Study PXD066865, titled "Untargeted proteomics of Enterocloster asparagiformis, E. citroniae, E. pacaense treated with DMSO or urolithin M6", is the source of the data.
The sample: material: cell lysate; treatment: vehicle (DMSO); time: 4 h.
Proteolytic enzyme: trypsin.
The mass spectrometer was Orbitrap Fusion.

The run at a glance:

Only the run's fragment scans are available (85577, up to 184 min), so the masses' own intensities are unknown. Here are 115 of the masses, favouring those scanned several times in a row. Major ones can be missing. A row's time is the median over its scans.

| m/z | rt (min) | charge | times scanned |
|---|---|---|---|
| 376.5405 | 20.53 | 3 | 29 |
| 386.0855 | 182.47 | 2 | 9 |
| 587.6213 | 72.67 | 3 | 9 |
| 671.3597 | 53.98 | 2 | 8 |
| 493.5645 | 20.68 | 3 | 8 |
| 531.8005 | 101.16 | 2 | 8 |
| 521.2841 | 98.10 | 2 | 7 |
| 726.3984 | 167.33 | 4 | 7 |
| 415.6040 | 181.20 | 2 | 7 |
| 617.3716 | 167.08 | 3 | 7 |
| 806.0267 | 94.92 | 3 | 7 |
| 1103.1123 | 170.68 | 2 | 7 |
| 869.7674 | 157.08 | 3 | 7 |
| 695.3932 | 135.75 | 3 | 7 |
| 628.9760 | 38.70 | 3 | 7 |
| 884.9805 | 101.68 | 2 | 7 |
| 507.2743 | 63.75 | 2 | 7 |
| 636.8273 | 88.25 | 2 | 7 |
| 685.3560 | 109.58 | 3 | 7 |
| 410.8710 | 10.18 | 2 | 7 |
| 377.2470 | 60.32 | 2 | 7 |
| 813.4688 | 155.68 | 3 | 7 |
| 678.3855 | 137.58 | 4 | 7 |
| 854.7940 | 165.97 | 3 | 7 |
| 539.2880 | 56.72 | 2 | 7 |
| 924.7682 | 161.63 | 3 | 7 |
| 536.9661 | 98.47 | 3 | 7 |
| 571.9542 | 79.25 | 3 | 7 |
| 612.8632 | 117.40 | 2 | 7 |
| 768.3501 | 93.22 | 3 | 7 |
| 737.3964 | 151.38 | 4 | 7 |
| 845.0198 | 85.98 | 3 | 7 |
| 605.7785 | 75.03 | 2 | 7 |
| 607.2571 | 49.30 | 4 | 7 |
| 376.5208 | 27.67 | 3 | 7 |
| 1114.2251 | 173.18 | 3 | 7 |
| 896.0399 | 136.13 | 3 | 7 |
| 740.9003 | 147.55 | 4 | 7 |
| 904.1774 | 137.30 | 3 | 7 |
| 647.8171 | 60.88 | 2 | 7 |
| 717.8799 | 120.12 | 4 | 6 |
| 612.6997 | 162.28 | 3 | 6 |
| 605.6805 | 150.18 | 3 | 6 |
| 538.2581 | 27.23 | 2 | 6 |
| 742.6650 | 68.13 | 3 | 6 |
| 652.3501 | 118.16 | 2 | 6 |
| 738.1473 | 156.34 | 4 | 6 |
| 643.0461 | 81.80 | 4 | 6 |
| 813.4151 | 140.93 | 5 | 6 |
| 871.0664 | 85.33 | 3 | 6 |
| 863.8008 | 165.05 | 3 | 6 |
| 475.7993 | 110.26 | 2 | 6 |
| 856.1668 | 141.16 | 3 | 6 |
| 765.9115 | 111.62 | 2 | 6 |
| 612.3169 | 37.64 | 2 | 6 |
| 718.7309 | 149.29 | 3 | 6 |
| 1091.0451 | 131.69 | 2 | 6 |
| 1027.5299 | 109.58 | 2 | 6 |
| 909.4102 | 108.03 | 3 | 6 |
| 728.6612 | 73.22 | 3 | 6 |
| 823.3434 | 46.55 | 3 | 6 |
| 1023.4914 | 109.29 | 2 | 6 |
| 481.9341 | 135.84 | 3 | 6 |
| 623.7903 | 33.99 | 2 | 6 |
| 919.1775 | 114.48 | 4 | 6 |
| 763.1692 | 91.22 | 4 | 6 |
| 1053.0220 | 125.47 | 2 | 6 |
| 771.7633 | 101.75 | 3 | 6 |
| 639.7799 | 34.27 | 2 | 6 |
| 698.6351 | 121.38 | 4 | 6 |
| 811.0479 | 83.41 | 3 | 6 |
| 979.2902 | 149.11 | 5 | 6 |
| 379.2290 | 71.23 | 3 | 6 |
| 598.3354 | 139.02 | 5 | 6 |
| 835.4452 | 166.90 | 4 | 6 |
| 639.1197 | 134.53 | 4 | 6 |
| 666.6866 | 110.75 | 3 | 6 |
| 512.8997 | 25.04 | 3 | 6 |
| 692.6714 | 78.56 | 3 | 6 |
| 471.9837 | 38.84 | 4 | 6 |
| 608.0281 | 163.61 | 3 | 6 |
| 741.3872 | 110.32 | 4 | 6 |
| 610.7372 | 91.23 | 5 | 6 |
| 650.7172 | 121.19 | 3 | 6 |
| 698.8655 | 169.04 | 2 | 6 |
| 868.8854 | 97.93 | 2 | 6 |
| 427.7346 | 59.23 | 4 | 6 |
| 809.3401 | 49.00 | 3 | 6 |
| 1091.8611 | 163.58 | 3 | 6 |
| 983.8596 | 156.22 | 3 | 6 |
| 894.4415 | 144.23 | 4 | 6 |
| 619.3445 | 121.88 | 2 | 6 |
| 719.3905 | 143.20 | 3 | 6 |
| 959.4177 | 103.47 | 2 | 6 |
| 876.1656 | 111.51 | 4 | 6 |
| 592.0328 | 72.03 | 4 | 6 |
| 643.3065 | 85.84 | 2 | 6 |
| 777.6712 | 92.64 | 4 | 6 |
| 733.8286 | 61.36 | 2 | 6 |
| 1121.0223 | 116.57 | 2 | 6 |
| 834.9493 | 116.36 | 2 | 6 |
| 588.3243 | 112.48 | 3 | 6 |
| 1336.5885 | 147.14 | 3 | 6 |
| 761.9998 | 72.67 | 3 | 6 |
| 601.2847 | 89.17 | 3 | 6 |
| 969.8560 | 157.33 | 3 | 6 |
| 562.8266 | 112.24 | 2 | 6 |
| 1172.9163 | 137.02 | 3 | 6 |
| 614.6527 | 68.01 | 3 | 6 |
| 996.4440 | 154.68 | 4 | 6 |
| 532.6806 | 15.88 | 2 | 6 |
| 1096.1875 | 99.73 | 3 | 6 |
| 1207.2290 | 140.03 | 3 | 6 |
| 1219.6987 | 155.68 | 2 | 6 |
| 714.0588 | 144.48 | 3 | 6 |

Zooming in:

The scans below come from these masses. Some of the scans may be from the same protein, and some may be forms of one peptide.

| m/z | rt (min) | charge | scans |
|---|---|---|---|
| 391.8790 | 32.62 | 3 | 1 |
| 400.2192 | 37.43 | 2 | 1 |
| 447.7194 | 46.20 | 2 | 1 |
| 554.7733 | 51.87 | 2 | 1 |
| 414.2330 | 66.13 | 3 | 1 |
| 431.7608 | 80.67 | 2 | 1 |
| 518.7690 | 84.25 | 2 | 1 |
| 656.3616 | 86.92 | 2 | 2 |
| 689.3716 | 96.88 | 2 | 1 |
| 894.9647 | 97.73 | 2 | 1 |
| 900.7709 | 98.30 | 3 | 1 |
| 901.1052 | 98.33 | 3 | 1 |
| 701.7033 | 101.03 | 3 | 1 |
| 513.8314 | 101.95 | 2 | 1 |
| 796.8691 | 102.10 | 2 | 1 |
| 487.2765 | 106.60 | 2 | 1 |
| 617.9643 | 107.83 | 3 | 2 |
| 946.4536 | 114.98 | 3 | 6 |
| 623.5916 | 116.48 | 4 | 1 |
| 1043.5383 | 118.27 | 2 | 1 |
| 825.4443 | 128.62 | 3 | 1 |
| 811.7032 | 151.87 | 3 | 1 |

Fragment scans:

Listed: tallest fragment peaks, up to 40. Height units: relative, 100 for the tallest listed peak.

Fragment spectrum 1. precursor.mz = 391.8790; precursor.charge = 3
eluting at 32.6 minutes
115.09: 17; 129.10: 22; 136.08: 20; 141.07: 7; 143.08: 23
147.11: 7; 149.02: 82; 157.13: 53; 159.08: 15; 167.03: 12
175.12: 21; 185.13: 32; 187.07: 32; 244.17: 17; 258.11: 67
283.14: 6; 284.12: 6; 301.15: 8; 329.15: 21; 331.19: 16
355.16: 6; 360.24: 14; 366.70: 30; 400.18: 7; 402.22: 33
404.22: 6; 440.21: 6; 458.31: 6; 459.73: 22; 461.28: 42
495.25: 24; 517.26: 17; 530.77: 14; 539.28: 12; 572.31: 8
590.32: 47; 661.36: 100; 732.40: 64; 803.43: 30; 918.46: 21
Assigned peaks:
* 175.12 = y1
* 360.24 = y3
* 461.28 = y4
* 590.32 = y5
* 661.36 = y6
* 331.19 = y6++
* 732.40 = y7
* 366.70 = y7++
* 803.43 = y8
* 402.22 = y8++
* 918.46 = y9
* 459.73 = y9++
* 495.25 = y10++
* 530.77 = y11++
* 185.13 = b2
* 572.31 = y5-H2O
* 157.13 = a2
* 115.09 = internal AA-CO
* 141.07 = internal TG-H2O
* 143.08 = internal AA
* 159.08 = internal TG
* 187.07 = internal AD
* 258.11 = internal AAD
* 329.15 = internal AADA
Peptide candidates:
1) LAADAAAETGKR [99%]

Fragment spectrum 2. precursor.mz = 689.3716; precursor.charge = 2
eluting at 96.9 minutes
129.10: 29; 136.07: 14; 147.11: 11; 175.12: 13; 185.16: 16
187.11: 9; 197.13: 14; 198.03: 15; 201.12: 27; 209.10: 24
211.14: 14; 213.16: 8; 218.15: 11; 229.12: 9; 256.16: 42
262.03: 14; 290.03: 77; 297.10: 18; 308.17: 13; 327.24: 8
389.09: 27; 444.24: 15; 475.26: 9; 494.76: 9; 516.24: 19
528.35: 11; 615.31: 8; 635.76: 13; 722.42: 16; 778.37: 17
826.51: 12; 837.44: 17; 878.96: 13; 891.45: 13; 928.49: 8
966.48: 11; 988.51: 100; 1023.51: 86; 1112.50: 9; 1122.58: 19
Assigned peaks:
* 175.12 = y1
* 722.42 = y6
* 837.44 = y7
* 966.48 = y8
* 1023.51 = y9
* 1122.58 = y10
* 256.16 = b3
* 136.07 = imm Y
Peptide candidates:
1) AALVGEDGTLLYR [99%]

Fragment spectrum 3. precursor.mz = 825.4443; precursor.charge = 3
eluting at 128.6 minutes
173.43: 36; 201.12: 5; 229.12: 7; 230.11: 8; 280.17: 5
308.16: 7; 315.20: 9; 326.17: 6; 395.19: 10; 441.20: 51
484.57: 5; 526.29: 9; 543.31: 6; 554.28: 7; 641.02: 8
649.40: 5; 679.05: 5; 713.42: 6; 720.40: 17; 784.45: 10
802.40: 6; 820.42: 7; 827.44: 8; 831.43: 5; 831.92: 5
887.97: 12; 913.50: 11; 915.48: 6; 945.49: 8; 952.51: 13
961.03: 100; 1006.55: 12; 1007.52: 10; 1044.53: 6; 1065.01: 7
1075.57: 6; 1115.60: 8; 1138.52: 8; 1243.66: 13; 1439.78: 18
Assigned peaks:
* 649.40 = y5
* 1006.55 = y8
* 827.44 = y13++
* 961.03 = y16++
* 326.17 = b3
* 441.20 = b4
* 554.28 = b5
* 952.51 = y16-NH3++
* 308.16 = b3-H2O
* 526.29 = a5
* 201.12 = internal LD-CO
* 229.12 = internal LD
Peptide candidates:
1) (pyro)-QTLDIPGIKYENIEEVNKFIK [90%]
Probable second peptide in the scan: VKESPIGTGFDAYKEEYVDM(ox)IEAGILDPAK (4+, m/z 826.16): y3 315.20, y5 543.31, y7 713.42, y9 913.50

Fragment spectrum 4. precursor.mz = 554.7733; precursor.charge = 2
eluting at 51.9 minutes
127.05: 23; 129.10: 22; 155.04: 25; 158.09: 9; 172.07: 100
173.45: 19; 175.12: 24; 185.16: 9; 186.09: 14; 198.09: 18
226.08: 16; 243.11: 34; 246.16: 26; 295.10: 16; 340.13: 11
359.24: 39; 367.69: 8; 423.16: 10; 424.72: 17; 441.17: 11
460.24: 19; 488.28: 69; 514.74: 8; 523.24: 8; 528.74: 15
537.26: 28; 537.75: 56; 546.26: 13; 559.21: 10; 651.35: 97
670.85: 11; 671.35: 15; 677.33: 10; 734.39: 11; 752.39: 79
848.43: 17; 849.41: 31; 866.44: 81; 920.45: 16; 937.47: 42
Assigned peaks:
* 175.12 = y1
* 246.16 = y2
* 359.24 = y3
* 488.28 = y4
* 651.35 = y5
* 752.39 = y6
* 866.44 = y7
* 937.47 = y8
* 172.07 = b2
* 243.11 = b3
* 158.09 = y1-NH3
* 734.39 = y6-H2O
* 367.69 = y6-H2O++
* 848.43 = y7-H2O
* 849.41 = y7-NH3
* 424.72 = y7-H2O++
* 920.45 = y8-NH3
* 460.24 = y8-H2O++
* 155.04 = b2-NH3
* 226.08 = b3-NH3
* 340.13 = b4-NH3
* 441.17 = b5-NH3
* 546.26 = precursor-NH3++
* 186.09 = internal NA
Peptide candidates:
1) GNANTYELAR [99%]

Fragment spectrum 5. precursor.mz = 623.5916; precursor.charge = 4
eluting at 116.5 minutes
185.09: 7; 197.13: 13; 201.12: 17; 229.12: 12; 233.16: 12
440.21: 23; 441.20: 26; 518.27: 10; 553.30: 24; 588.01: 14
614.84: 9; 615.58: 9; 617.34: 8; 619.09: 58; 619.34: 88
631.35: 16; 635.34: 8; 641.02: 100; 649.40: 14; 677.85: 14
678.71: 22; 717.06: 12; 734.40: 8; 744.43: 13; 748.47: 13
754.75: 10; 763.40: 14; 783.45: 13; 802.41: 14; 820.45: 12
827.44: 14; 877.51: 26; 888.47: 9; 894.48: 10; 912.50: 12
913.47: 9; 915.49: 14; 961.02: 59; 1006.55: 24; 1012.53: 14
Compared with scan 3, this peptide measures about 17.03 Da heavier. The peaks in common include scan 3's y5, y8, y13++ and y16++.
Assigned peaks:
* 649.40 = y5
* 748.47 = y6
* 877.51 = y7
* 1006.55 = y8
* 617.34 = y10++
* 763.40 = y12++
* 827.44 = y13++
* 912.50 = y15++
* 961.02 = y16++
* 641.02 = y16+++
* 678.71 = y17+++
* 717.06 = y18+++
* 754.75 = y19+++
* 440.21 = b4-H2O
* 441.20 = b4-NH3
* 553.30 = b5-H2O
* 820.45 = b8-H2O
* 677.85 = b12-H2O++
* 734.40 = b13-H2O++
* 619.09 = precursor-H2O++++
* 619.34 = precursor-NH3++++
* 201.12 = internal LD-CO
* 229.12 = internal LD
Peptide candidates:
1) QTLDIPGIKYENIEEVNKFIK [99%]

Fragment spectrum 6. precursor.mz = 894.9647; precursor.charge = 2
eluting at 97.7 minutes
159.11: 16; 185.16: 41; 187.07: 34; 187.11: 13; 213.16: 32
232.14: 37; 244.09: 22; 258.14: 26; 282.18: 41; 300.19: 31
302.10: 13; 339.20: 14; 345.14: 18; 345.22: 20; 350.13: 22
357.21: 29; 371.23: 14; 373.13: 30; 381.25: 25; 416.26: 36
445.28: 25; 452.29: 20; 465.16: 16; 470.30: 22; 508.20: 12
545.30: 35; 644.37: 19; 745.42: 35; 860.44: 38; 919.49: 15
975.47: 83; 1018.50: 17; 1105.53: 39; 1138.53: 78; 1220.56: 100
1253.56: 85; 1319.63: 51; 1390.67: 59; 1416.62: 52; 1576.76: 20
Assigned peaks:
* 445.28 = y4
* 1018.50 = y9
* 1105.53 = y10
* 1220.56 = y11
* 1319.63 = y12
* 1390.67 = y13
* 1576.76 = y15
* 213.16 = b2
* 300.19 = b3
* 470.30 = b5
* 282.18 = b3-H2O
* 381.25 = b4-H2O
* 452.29 = b5-H2O
* 185.16 = a2
* 258.14 = internal SVA
* 357.21 = internal VSVA
Peptide candidates:
1) IVSVAVDSDDTEINALK [99%]
Probable second peptide in the scan: ADGEYDYDDTVEALGR (2+, m/z 894.88): b2 187.07, y2 232.14, b3 244.09, y3 345.22, b4 373.13, y4 416.26, y5 545.30, y6 644.37, y7 745.42, y8 860.44, y9 975.47, y10 1138.53, y11 1253.56, y12 1416.62

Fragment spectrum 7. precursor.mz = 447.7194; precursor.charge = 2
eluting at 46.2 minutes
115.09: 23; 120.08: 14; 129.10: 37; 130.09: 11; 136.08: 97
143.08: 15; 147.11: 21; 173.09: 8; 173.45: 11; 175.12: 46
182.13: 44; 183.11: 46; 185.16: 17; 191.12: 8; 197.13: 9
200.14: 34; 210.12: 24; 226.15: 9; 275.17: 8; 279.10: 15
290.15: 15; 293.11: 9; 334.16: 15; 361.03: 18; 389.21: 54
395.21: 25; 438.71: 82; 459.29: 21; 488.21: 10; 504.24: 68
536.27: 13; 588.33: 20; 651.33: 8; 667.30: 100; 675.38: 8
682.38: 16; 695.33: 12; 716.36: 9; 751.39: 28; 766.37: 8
Assigned peaks:
* 175.12 = y1
* 290.15 = y2
* 389.21 = y3
* 504.24 = y4
* 667.30 = y5
* 334.16 = y5++
* 766.37 = y6
* 210.12 = b2-H2O
* 488.21 = b4-H2O
* 200.14 = a2
* 438.71 = precursor-H2O++
* 279.10 = internal YD
* 136.08 = imm Y
Peptide candidates:
1) QVYDVDR [99%]

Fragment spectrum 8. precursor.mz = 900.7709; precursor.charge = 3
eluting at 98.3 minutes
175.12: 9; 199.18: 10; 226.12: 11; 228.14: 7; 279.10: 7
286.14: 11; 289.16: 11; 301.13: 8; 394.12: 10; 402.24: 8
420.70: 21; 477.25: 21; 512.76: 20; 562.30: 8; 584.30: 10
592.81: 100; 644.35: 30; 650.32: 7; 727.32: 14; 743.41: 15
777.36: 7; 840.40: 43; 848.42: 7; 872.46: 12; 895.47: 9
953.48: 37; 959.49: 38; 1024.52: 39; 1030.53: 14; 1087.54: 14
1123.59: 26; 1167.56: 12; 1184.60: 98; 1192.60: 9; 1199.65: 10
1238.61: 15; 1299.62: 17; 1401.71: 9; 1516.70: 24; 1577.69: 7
Assigned peaks:
* 175.12 = y1
* 289.16 = y2
* 402.24 = y3
* 644.35 = y5
* 743.41 = y6
* 872.46 = y7
* 959.49 = y8
* 1030.53 = y9
* 1087.54 = y10
* 1184.60 = y11
* 592.81 = y11++
* 1299.62 = y12
* 650.32 = y12++
* 301.13 = b2
* 727.32 = b6
* 840.40 = b7
* 420.70 = b7++
* 953.48 = b8
* 477.25 = b8++
* 1024.52 = b9
* 512.76 = b9++
* 1123.59 = b10
* 562.30 = b10++
* 1238.61 = b11
* 1516.70 = b13
* 1167.56 = y11-NH3
* 584.30 = y11-NH3++
* 226.12 = internal PQ
* 228.14 = internal NI
* 279.10 = internal DY
* 286.14 = internal AVD
* 394.12 = internal DYD
Peptide candidates:
1) HYPQSNIIAVDYDPGASEVNQLNR [99%]

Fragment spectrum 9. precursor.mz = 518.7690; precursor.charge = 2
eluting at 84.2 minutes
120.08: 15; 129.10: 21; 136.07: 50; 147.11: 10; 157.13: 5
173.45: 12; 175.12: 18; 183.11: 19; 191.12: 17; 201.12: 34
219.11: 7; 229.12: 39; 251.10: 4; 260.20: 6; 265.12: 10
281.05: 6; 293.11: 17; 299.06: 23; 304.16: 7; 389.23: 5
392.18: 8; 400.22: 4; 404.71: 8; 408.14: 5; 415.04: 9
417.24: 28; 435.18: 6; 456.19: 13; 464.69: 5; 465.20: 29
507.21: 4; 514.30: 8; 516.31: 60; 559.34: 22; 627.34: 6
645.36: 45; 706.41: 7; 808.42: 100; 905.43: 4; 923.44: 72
Assigned peaks:
* 175.12 = y1
* 304.16 = y2
* 417.24 = y3
* 516.31 = y4
* 645.36 = y5
* 808.42 = y6
* 404.71 = y6++
* 923.44 = y7
* 229.12 = b2
* 392.18 = b3
* 400.22 = y3-NH3
* 627.34 = y5-H2O
* 905.43 = y7-H2O
* 201.12 = a2
* 265.12 = internal YE-CO
* 293.11 = internal YE
* 408.14 = internal DYE
* 507.21 = internal DYEV
* 136.07 = imm Y
Peptide candidates:
1) IDYEVLER [99%]

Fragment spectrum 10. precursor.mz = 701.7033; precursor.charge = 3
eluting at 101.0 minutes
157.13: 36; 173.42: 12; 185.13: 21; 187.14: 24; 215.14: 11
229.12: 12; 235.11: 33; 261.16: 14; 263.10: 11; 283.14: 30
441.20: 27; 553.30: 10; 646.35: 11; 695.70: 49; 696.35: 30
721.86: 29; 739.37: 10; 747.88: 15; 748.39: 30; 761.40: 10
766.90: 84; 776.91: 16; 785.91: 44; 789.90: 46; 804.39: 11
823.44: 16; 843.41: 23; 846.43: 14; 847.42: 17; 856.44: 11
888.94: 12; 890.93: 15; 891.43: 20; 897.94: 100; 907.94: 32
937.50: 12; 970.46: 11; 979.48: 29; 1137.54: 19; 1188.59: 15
Assigned peaks:
* 261.16 = y2
* 1137.54 = y9
* 766.90 = y13++
* 823.44 = y14++
* 937.50 = y16++
* 441.20 = b4-NH3
* 553.30 = b5-H2O
* 695.70 = precursor-H2O+++
Peptide candidates:
1) QTLDIPGIKYENIEEVNK [90%]

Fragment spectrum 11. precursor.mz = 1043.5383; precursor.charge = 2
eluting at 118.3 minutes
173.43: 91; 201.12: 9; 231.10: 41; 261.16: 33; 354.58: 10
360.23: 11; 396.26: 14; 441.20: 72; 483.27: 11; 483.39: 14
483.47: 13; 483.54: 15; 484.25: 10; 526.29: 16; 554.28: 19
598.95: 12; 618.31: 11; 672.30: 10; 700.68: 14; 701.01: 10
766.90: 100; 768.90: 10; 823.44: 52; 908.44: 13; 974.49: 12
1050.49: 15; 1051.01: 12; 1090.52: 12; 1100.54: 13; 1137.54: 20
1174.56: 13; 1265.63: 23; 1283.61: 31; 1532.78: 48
Compared with scan 10, this peptide measures about 17.03 Da lighter. The peaks in common include scan 10's y2, y9, y13++ and y14++.
Assigned peaks:
* 261.16 = y2
* 360.23 = y3
* 618.31 = y5
* 974.49 = y8
* 1137.54 = y9
* 1265.63 = y10
* 1532.78 = y13
* 766.90 = y13++
* 823.44 = y14++
* 441.20 = b4
* 554.28 = b5
* 526.29 = a5
Peptide candidates:
1) (pyro)-QTLDIPGIKYENIEEVNK [90%]

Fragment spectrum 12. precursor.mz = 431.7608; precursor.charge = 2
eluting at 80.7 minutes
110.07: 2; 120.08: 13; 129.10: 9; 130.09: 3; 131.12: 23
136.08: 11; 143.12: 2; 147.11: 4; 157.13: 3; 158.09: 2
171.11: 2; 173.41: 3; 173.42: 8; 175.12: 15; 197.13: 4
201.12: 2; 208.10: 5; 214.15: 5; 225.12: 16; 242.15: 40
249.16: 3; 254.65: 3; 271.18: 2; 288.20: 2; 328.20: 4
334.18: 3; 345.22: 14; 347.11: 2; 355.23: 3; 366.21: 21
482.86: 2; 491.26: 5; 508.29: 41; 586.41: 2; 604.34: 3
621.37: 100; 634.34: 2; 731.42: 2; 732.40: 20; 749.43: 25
Assigned peaks: nothing assigned
Peptide candidates: unknown

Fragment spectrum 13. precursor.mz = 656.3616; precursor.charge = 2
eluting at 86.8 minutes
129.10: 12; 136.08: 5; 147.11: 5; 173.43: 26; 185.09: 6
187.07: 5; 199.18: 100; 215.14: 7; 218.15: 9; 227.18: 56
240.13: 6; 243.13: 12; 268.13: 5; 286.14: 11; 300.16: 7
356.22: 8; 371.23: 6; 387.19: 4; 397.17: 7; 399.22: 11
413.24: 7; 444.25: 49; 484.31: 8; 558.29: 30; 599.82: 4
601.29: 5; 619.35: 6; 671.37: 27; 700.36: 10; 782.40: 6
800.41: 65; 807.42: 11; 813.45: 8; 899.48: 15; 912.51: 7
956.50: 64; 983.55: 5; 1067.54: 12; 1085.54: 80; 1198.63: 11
Assigned peaks:
* 147.11 = y1
* 218.15 = y2
* 444.25 = y4
* 558.29 = y5
* 671.37 = y6
* 800.41 = y7
* 899.48 = y8
* 956.50 = y9
* 1085.54 = y10
* 1198.63 = y11
* 599.82 = y11++
* 227.18 = b2
* 356.22 = b3
* 413.24 = b4
* 129.10 = y1-H2O
* 782.40 = y7-H2O
* 1067.54 = y10-H2O
* 199.18 = a2
* 187.07 = internal EG
* 215.14 = internal LE-CO
* 243.13 = internal LE
* 268.13 = internal EGV-H2O
* 286.14 = internal EGV
* 300.16 = internal LEG
* 399.22 = internal LEGV
Peptide candidates:
1) ILEGVELNPEAK [99%]

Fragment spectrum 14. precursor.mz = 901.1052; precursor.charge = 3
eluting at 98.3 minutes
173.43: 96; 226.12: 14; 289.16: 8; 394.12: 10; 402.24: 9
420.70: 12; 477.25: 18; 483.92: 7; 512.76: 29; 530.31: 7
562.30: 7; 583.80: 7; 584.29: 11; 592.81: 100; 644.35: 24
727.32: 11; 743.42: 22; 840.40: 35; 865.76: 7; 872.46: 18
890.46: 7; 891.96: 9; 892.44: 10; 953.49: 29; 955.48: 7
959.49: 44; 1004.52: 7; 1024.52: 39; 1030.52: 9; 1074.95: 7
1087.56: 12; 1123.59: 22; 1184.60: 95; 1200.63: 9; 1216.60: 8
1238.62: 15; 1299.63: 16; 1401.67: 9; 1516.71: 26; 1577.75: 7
Assigned peaks:
* 289.16 = y2
* 402.24 = y3
* 530.31 = y4
* 644.35 = y5
* 743.42 = y6
* 872.46 = y7
* 959.49 = y8
* 1030.52 = y9
* 1087.56 = y10
* 1184.60 = y11
* 592.81 = y11++
* 1299.63 = y12
* 727.32 = b6
* 840.40 = b7
* 420.70 = b7++
* 953.49 = b8
* 477.25 = b8++
* 1024.52 = b9
* 512.76 = b9++
* 1123.59 = b10
* 562.30 = b10++
* 1238.62 = b11
* 1401.67 = b12
* 1516.71 = b13
* 583.80 = y11-H2O++
* 584.29 = y11-NH3++
* 226.12 = internal PQ
* 394.12 = internal DYD
Peptide candidates:
1) HYPQSNIIAVDYDPGASEVNQLNR as its M+1 isotope [99%]

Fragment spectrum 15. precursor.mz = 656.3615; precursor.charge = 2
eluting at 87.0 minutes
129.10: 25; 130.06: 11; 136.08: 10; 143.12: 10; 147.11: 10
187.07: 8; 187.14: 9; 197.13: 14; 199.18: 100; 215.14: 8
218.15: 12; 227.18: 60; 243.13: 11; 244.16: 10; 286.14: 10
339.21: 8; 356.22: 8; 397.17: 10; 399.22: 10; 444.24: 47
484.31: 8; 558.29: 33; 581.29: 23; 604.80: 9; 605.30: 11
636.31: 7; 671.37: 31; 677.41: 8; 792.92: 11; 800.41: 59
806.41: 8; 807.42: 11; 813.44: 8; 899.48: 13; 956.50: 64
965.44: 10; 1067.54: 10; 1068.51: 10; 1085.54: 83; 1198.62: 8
Same precursor as scan 13 and at about the same time. Shared peaks include that scan's y2, y4, y5, y6, y7, y8, y9 and y10.
Assigned peaks:
* 147.11 = y1
* 218.15 = y2
* 444.24 = y4
* 558.29 = y5
* 671.37 = y6
* 800.41 = y7
* 899.48 = y8
* 956.50 = y9
* 1085.54 = y10
* 227.18 = b2
* 356.22 = b3
* 129.10 = y1-H2O
* 1067.54 = y10-H2O
* 1068.51 = y10-NH3
* 199.18 = a2
* 187.07 = internal EG
* 215.14 = internal LE-CO
* 243.13 = internal LE
* 286.14 = internal EGV
* 399.22 = internal LEGV
Peptide candidates:
1) ILEGVELNPEAK [99%]

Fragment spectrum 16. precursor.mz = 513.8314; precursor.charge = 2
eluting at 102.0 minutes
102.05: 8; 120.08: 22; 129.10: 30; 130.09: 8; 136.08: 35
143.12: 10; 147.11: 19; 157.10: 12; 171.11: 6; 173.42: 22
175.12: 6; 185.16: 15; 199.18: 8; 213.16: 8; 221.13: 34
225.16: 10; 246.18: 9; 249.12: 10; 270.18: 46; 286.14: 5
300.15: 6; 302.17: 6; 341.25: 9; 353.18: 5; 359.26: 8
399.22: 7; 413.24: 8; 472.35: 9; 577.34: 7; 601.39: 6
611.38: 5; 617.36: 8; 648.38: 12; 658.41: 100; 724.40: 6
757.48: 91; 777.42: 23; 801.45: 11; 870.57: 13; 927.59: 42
Assigned peaks:
* 147.11 = y1
* 246.18 = y2
* 359.26 = y3
* 472.35 = y4
* 601.39 = y5
* 658.41 = y6
* 757.48 = y7
* 870.57 = y8
* 927.59 = y9
* 157.10 = b2
* 270.18 = b3
* 130.09 = y1-NH3
* 341.25 = y3-H2O
* 129.10 = a2
* 143.12 = internal GI-CO
* 171.11 = internal GI
* 185.16 = internal IV-CO
* 213.16 = internal IV
* 286.14 = internal VGE
* 300.15 = internal GEI
* 399.22 = internal IVGE
* 413.24 = internal GEIL
* 102.05 = imm E
Peptide candidates:
1) VGIVGEILVK [99%]

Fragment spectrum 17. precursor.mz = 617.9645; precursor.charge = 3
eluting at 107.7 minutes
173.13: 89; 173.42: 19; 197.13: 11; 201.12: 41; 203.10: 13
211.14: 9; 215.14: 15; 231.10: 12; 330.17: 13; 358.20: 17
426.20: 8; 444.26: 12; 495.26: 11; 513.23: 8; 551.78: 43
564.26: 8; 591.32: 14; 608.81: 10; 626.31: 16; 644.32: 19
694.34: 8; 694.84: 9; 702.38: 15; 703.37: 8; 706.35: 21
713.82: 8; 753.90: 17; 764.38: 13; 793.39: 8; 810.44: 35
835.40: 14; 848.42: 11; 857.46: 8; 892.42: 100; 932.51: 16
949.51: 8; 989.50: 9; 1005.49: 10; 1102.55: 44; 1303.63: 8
Assigned peaks: nothing assigned
Peptide candidates: no reliable match

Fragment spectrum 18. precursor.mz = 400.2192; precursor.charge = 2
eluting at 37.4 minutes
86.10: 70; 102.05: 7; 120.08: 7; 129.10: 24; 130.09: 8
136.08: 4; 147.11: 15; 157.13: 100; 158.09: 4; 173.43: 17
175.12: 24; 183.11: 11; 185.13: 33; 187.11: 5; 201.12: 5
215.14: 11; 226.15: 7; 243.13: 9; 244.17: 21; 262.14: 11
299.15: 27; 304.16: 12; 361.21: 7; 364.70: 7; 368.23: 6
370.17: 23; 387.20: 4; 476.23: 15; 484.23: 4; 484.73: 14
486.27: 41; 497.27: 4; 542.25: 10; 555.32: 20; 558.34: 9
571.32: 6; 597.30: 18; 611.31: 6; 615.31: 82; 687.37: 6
Assigned peaks:
* 175.12 = y1
* 387.20 = y3
* 486.27 = y4
* 615.31 = y5
* 364.70 = y6++
* 185.13 = b2
* 158.09 = y1-NH3
* 370.17 = y3-NH3
* 597.30 = y5-H2O
* 299.15 = y5-H2O++
* 157.13 = a2
* 215.14 = internal LE-CO
* 243.13 = internal LE
* 86.10 = imm L/I
* 102.05 = imm E
Peptide candidates:
1) ALEVPDR [90%]

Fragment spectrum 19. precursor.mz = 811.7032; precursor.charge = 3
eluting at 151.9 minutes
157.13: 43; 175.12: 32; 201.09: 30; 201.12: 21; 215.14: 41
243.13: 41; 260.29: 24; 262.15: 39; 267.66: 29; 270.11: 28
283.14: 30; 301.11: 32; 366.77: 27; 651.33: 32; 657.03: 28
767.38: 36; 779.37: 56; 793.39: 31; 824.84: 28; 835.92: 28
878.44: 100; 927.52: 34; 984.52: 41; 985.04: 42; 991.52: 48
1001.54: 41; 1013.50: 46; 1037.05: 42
Assigned peaks: nothing assigned
Peptide candidates: not identified

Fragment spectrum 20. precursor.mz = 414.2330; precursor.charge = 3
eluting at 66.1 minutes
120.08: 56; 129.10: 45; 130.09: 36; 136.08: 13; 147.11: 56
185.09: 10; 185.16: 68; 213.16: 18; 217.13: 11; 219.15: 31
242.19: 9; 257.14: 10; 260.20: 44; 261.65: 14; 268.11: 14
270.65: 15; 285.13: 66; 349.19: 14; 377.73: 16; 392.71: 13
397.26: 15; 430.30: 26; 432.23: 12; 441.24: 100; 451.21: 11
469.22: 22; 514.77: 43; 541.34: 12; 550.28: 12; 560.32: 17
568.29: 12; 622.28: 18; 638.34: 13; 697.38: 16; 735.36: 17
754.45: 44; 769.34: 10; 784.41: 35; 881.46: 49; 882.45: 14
Assigned peaks:
* 147.11 = y1
* 260.20 = y2
* 397.26 = y3
* 560.32 = y4
* 697.38 = y5
* 349.19 = y5++
* 784.41 = y6
* 392.71 = y6++
* 881.46 = y7
* 441.24 = y7++
* 514.77 = y8++
* 213.16 = b2
* 129.10 = y1-H2O
* 130.09 = y1-NH3
* 242.19 = y2-H2O
* 432.23 = y7-H2O++
* 185.16 = a2
* 185.09 = internal PS
* 469.22 = internal FPSH
* 622.28 = internal PSHYH
* 735.36 = internal PSHYHI
* 120.08 = imm F
* 136.08 = imm Y
Peptide candidates:
1) IVFPSHYHIK [99%]

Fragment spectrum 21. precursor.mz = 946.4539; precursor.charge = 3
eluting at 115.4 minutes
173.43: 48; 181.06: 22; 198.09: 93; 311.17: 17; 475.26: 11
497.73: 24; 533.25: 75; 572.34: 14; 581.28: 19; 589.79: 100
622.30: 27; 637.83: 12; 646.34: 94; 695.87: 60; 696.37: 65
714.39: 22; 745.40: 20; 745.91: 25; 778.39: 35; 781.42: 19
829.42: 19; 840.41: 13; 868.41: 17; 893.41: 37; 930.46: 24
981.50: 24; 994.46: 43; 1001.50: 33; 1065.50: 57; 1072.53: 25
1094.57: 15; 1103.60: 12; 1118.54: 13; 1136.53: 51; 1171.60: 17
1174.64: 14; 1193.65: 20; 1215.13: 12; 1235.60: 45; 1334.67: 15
Assigned peaks: nothing assigned
Peptide candidates: none found

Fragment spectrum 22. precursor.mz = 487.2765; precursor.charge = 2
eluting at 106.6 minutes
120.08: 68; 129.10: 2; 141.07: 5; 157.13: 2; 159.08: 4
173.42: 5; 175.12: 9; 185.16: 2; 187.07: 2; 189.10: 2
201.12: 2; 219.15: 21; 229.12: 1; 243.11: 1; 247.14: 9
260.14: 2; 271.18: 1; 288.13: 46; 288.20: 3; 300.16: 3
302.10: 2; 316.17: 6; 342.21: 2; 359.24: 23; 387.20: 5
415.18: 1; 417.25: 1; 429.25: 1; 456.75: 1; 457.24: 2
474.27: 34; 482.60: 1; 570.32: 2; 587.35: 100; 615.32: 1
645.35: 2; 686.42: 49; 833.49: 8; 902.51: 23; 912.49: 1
Assigned peaks:
* 175.12 = y1
* 417.25 = y3
* 474.27 = y4
* 587.35 = y5
* 387.20 = b3
* 271.18 = y2-NH3
* 457.24 = y4-NH3
* 570.32 = y5-NH3
* 159.08 = internal GE-CO
* 187.07 = internal GE
* 300.16 = internal LGE
* 120.08 = imm F
Peptide candidates:
1) (pyro)-QKFLGELR [80%]

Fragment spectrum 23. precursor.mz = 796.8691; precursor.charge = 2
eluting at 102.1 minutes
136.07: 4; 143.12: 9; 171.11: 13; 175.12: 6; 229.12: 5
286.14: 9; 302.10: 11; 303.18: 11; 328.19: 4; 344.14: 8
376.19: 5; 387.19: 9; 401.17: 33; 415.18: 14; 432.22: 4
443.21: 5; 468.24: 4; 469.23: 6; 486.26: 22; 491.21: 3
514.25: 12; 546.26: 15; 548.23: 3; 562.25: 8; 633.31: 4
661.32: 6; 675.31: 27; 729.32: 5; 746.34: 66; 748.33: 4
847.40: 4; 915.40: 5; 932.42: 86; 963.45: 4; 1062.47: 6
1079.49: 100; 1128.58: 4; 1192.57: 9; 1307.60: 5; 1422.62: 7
Assigned peaks:
* 175.12 = y1
* 303.18 = y2
* 432.22 = y3
* 546.26 = y4
* 675.31 = y5
* 746.34 = y6
* 932.42 = y7
* 1079.49 = y8
* 1192.57 = y9
* 1307.60 = y10
* 1422.62 = y11
* 171.11 = b2
* 286.14 = b3
* 401.17 = b4
* 514.25 = b5
* 661.32 = b6
* 847.40 = b7
* 729.32 = y6-NH3
* 915.40 = y7-NH3
* 143.12 = a2
* 486.26 = a5
* 229.12 = internal DI
* 302.10 = internal ADD
* 344.14 = internal DDI
* 376.19 = internal DIF
* 415.18 = internal ADDI
* 491.21 = internal DDIF
Peptide candidates:
1) VADDIFWAENEQR [99%]

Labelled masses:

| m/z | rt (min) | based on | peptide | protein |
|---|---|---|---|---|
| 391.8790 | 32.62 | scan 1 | LAADAAAETGKR | Asparagine synthetase domain-containing protein (A0ABV2G4R6) |
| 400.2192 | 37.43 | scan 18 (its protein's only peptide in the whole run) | ALEVPDR | LysR substrate binding domain protein (C0D3S8) (rests on one peptide) |
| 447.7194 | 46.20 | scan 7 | QVYDVDR | asrC |
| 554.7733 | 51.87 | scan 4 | GNANTYELAR | asrC |
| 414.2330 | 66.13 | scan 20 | IVFPSHYHIK | asrC |
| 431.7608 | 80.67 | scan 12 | unlabelled | - |
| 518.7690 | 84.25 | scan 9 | IDYEVLER | Asparagine synthetase domain-containing protein (A0ABV2G4R6) |
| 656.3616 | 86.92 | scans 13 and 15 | ILEGVELNPEAK | asrC |
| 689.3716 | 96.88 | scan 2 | AALVGEDGTLLYR | Acyl-CoA dehydratase activase-related protein (A0ABV1D8A2) |
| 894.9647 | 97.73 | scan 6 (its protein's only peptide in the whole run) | IVSVAVDSDDTEINALK | Ribose transport system substrate-binding protein (A0ABV2FSE0) (rests on one peptide) |
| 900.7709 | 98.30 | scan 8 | HYPQSNIIAVDYDPGASEVNQLNR | Acyl-CoA dehydratase activase-related protein (A0ABV1D8A2) |
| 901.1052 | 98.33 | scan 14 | HYPQSNIIAVDYDPGASEVNQLNR as its M+1 isotope | Acyl-CoA dehydratase activase-related protein (A0ABV1D8A2) |
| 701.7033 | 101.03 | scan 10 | QTLDIPGIKYENIEEVNK | asrC |
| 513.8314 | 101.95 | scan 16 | VGIVGEILVK | Acyl-CoA dehydratase activase-related protein (A0ABV1D8A2) |
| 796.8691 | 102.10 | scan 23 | VADDIFWAENEQR | asrC |
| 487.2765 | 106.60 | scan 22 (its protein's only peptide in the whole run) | (pyro)-QKFLGELR (uncertain) | Uncharacterized protein (A0ABV2G672), if the peptide is right (rests on one peptide) |
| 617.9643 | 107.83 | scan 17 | unlabelled | - |
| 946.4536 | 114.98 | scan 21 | unlabelled | - |
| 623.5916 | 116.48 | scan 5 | QTLDIPGIKYENIEEVNKFIK | asrC |
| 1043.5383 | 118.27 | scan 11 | (pyro)-QTLDIPGIKYENIEEVNK | asrC |
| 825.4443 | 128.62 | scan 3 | (pyro)-QTLDIPGIKYENIEEVNKFIK | asrC |
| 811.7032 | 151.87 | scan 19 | unlabelled | - |

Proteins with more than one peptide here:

- Scans 1 and 9: 2 peptides of Asparagine synthetase domain-containing protein (ABID13_004938, A0ABV2G4R6, Enterocloster citroniae). These scans cover residues 35-46 and 188-195 of its 271 residues.
- Scans 2, 8, 14 and 16: 3 peptides of Acyl-CoA dehydratase activase-related protein (WMQ36_16750, A0ABV1D8A2, Enterocloster hominis). These scans cover residues 336-348, 1224-1233 and 1379-1402 of its 1441 residues.
- Scans 3, 4, 5, 7, 10, 11, 13, 15, 20 and 23: 7 peptides of Sulfite reductase, subunit C (asrC, C0D1V7, [Clostridium] asparagiforme). These scans cover residues 61-81, 123-132, 137-146, 172-178 and 303-327 of its 345 residues.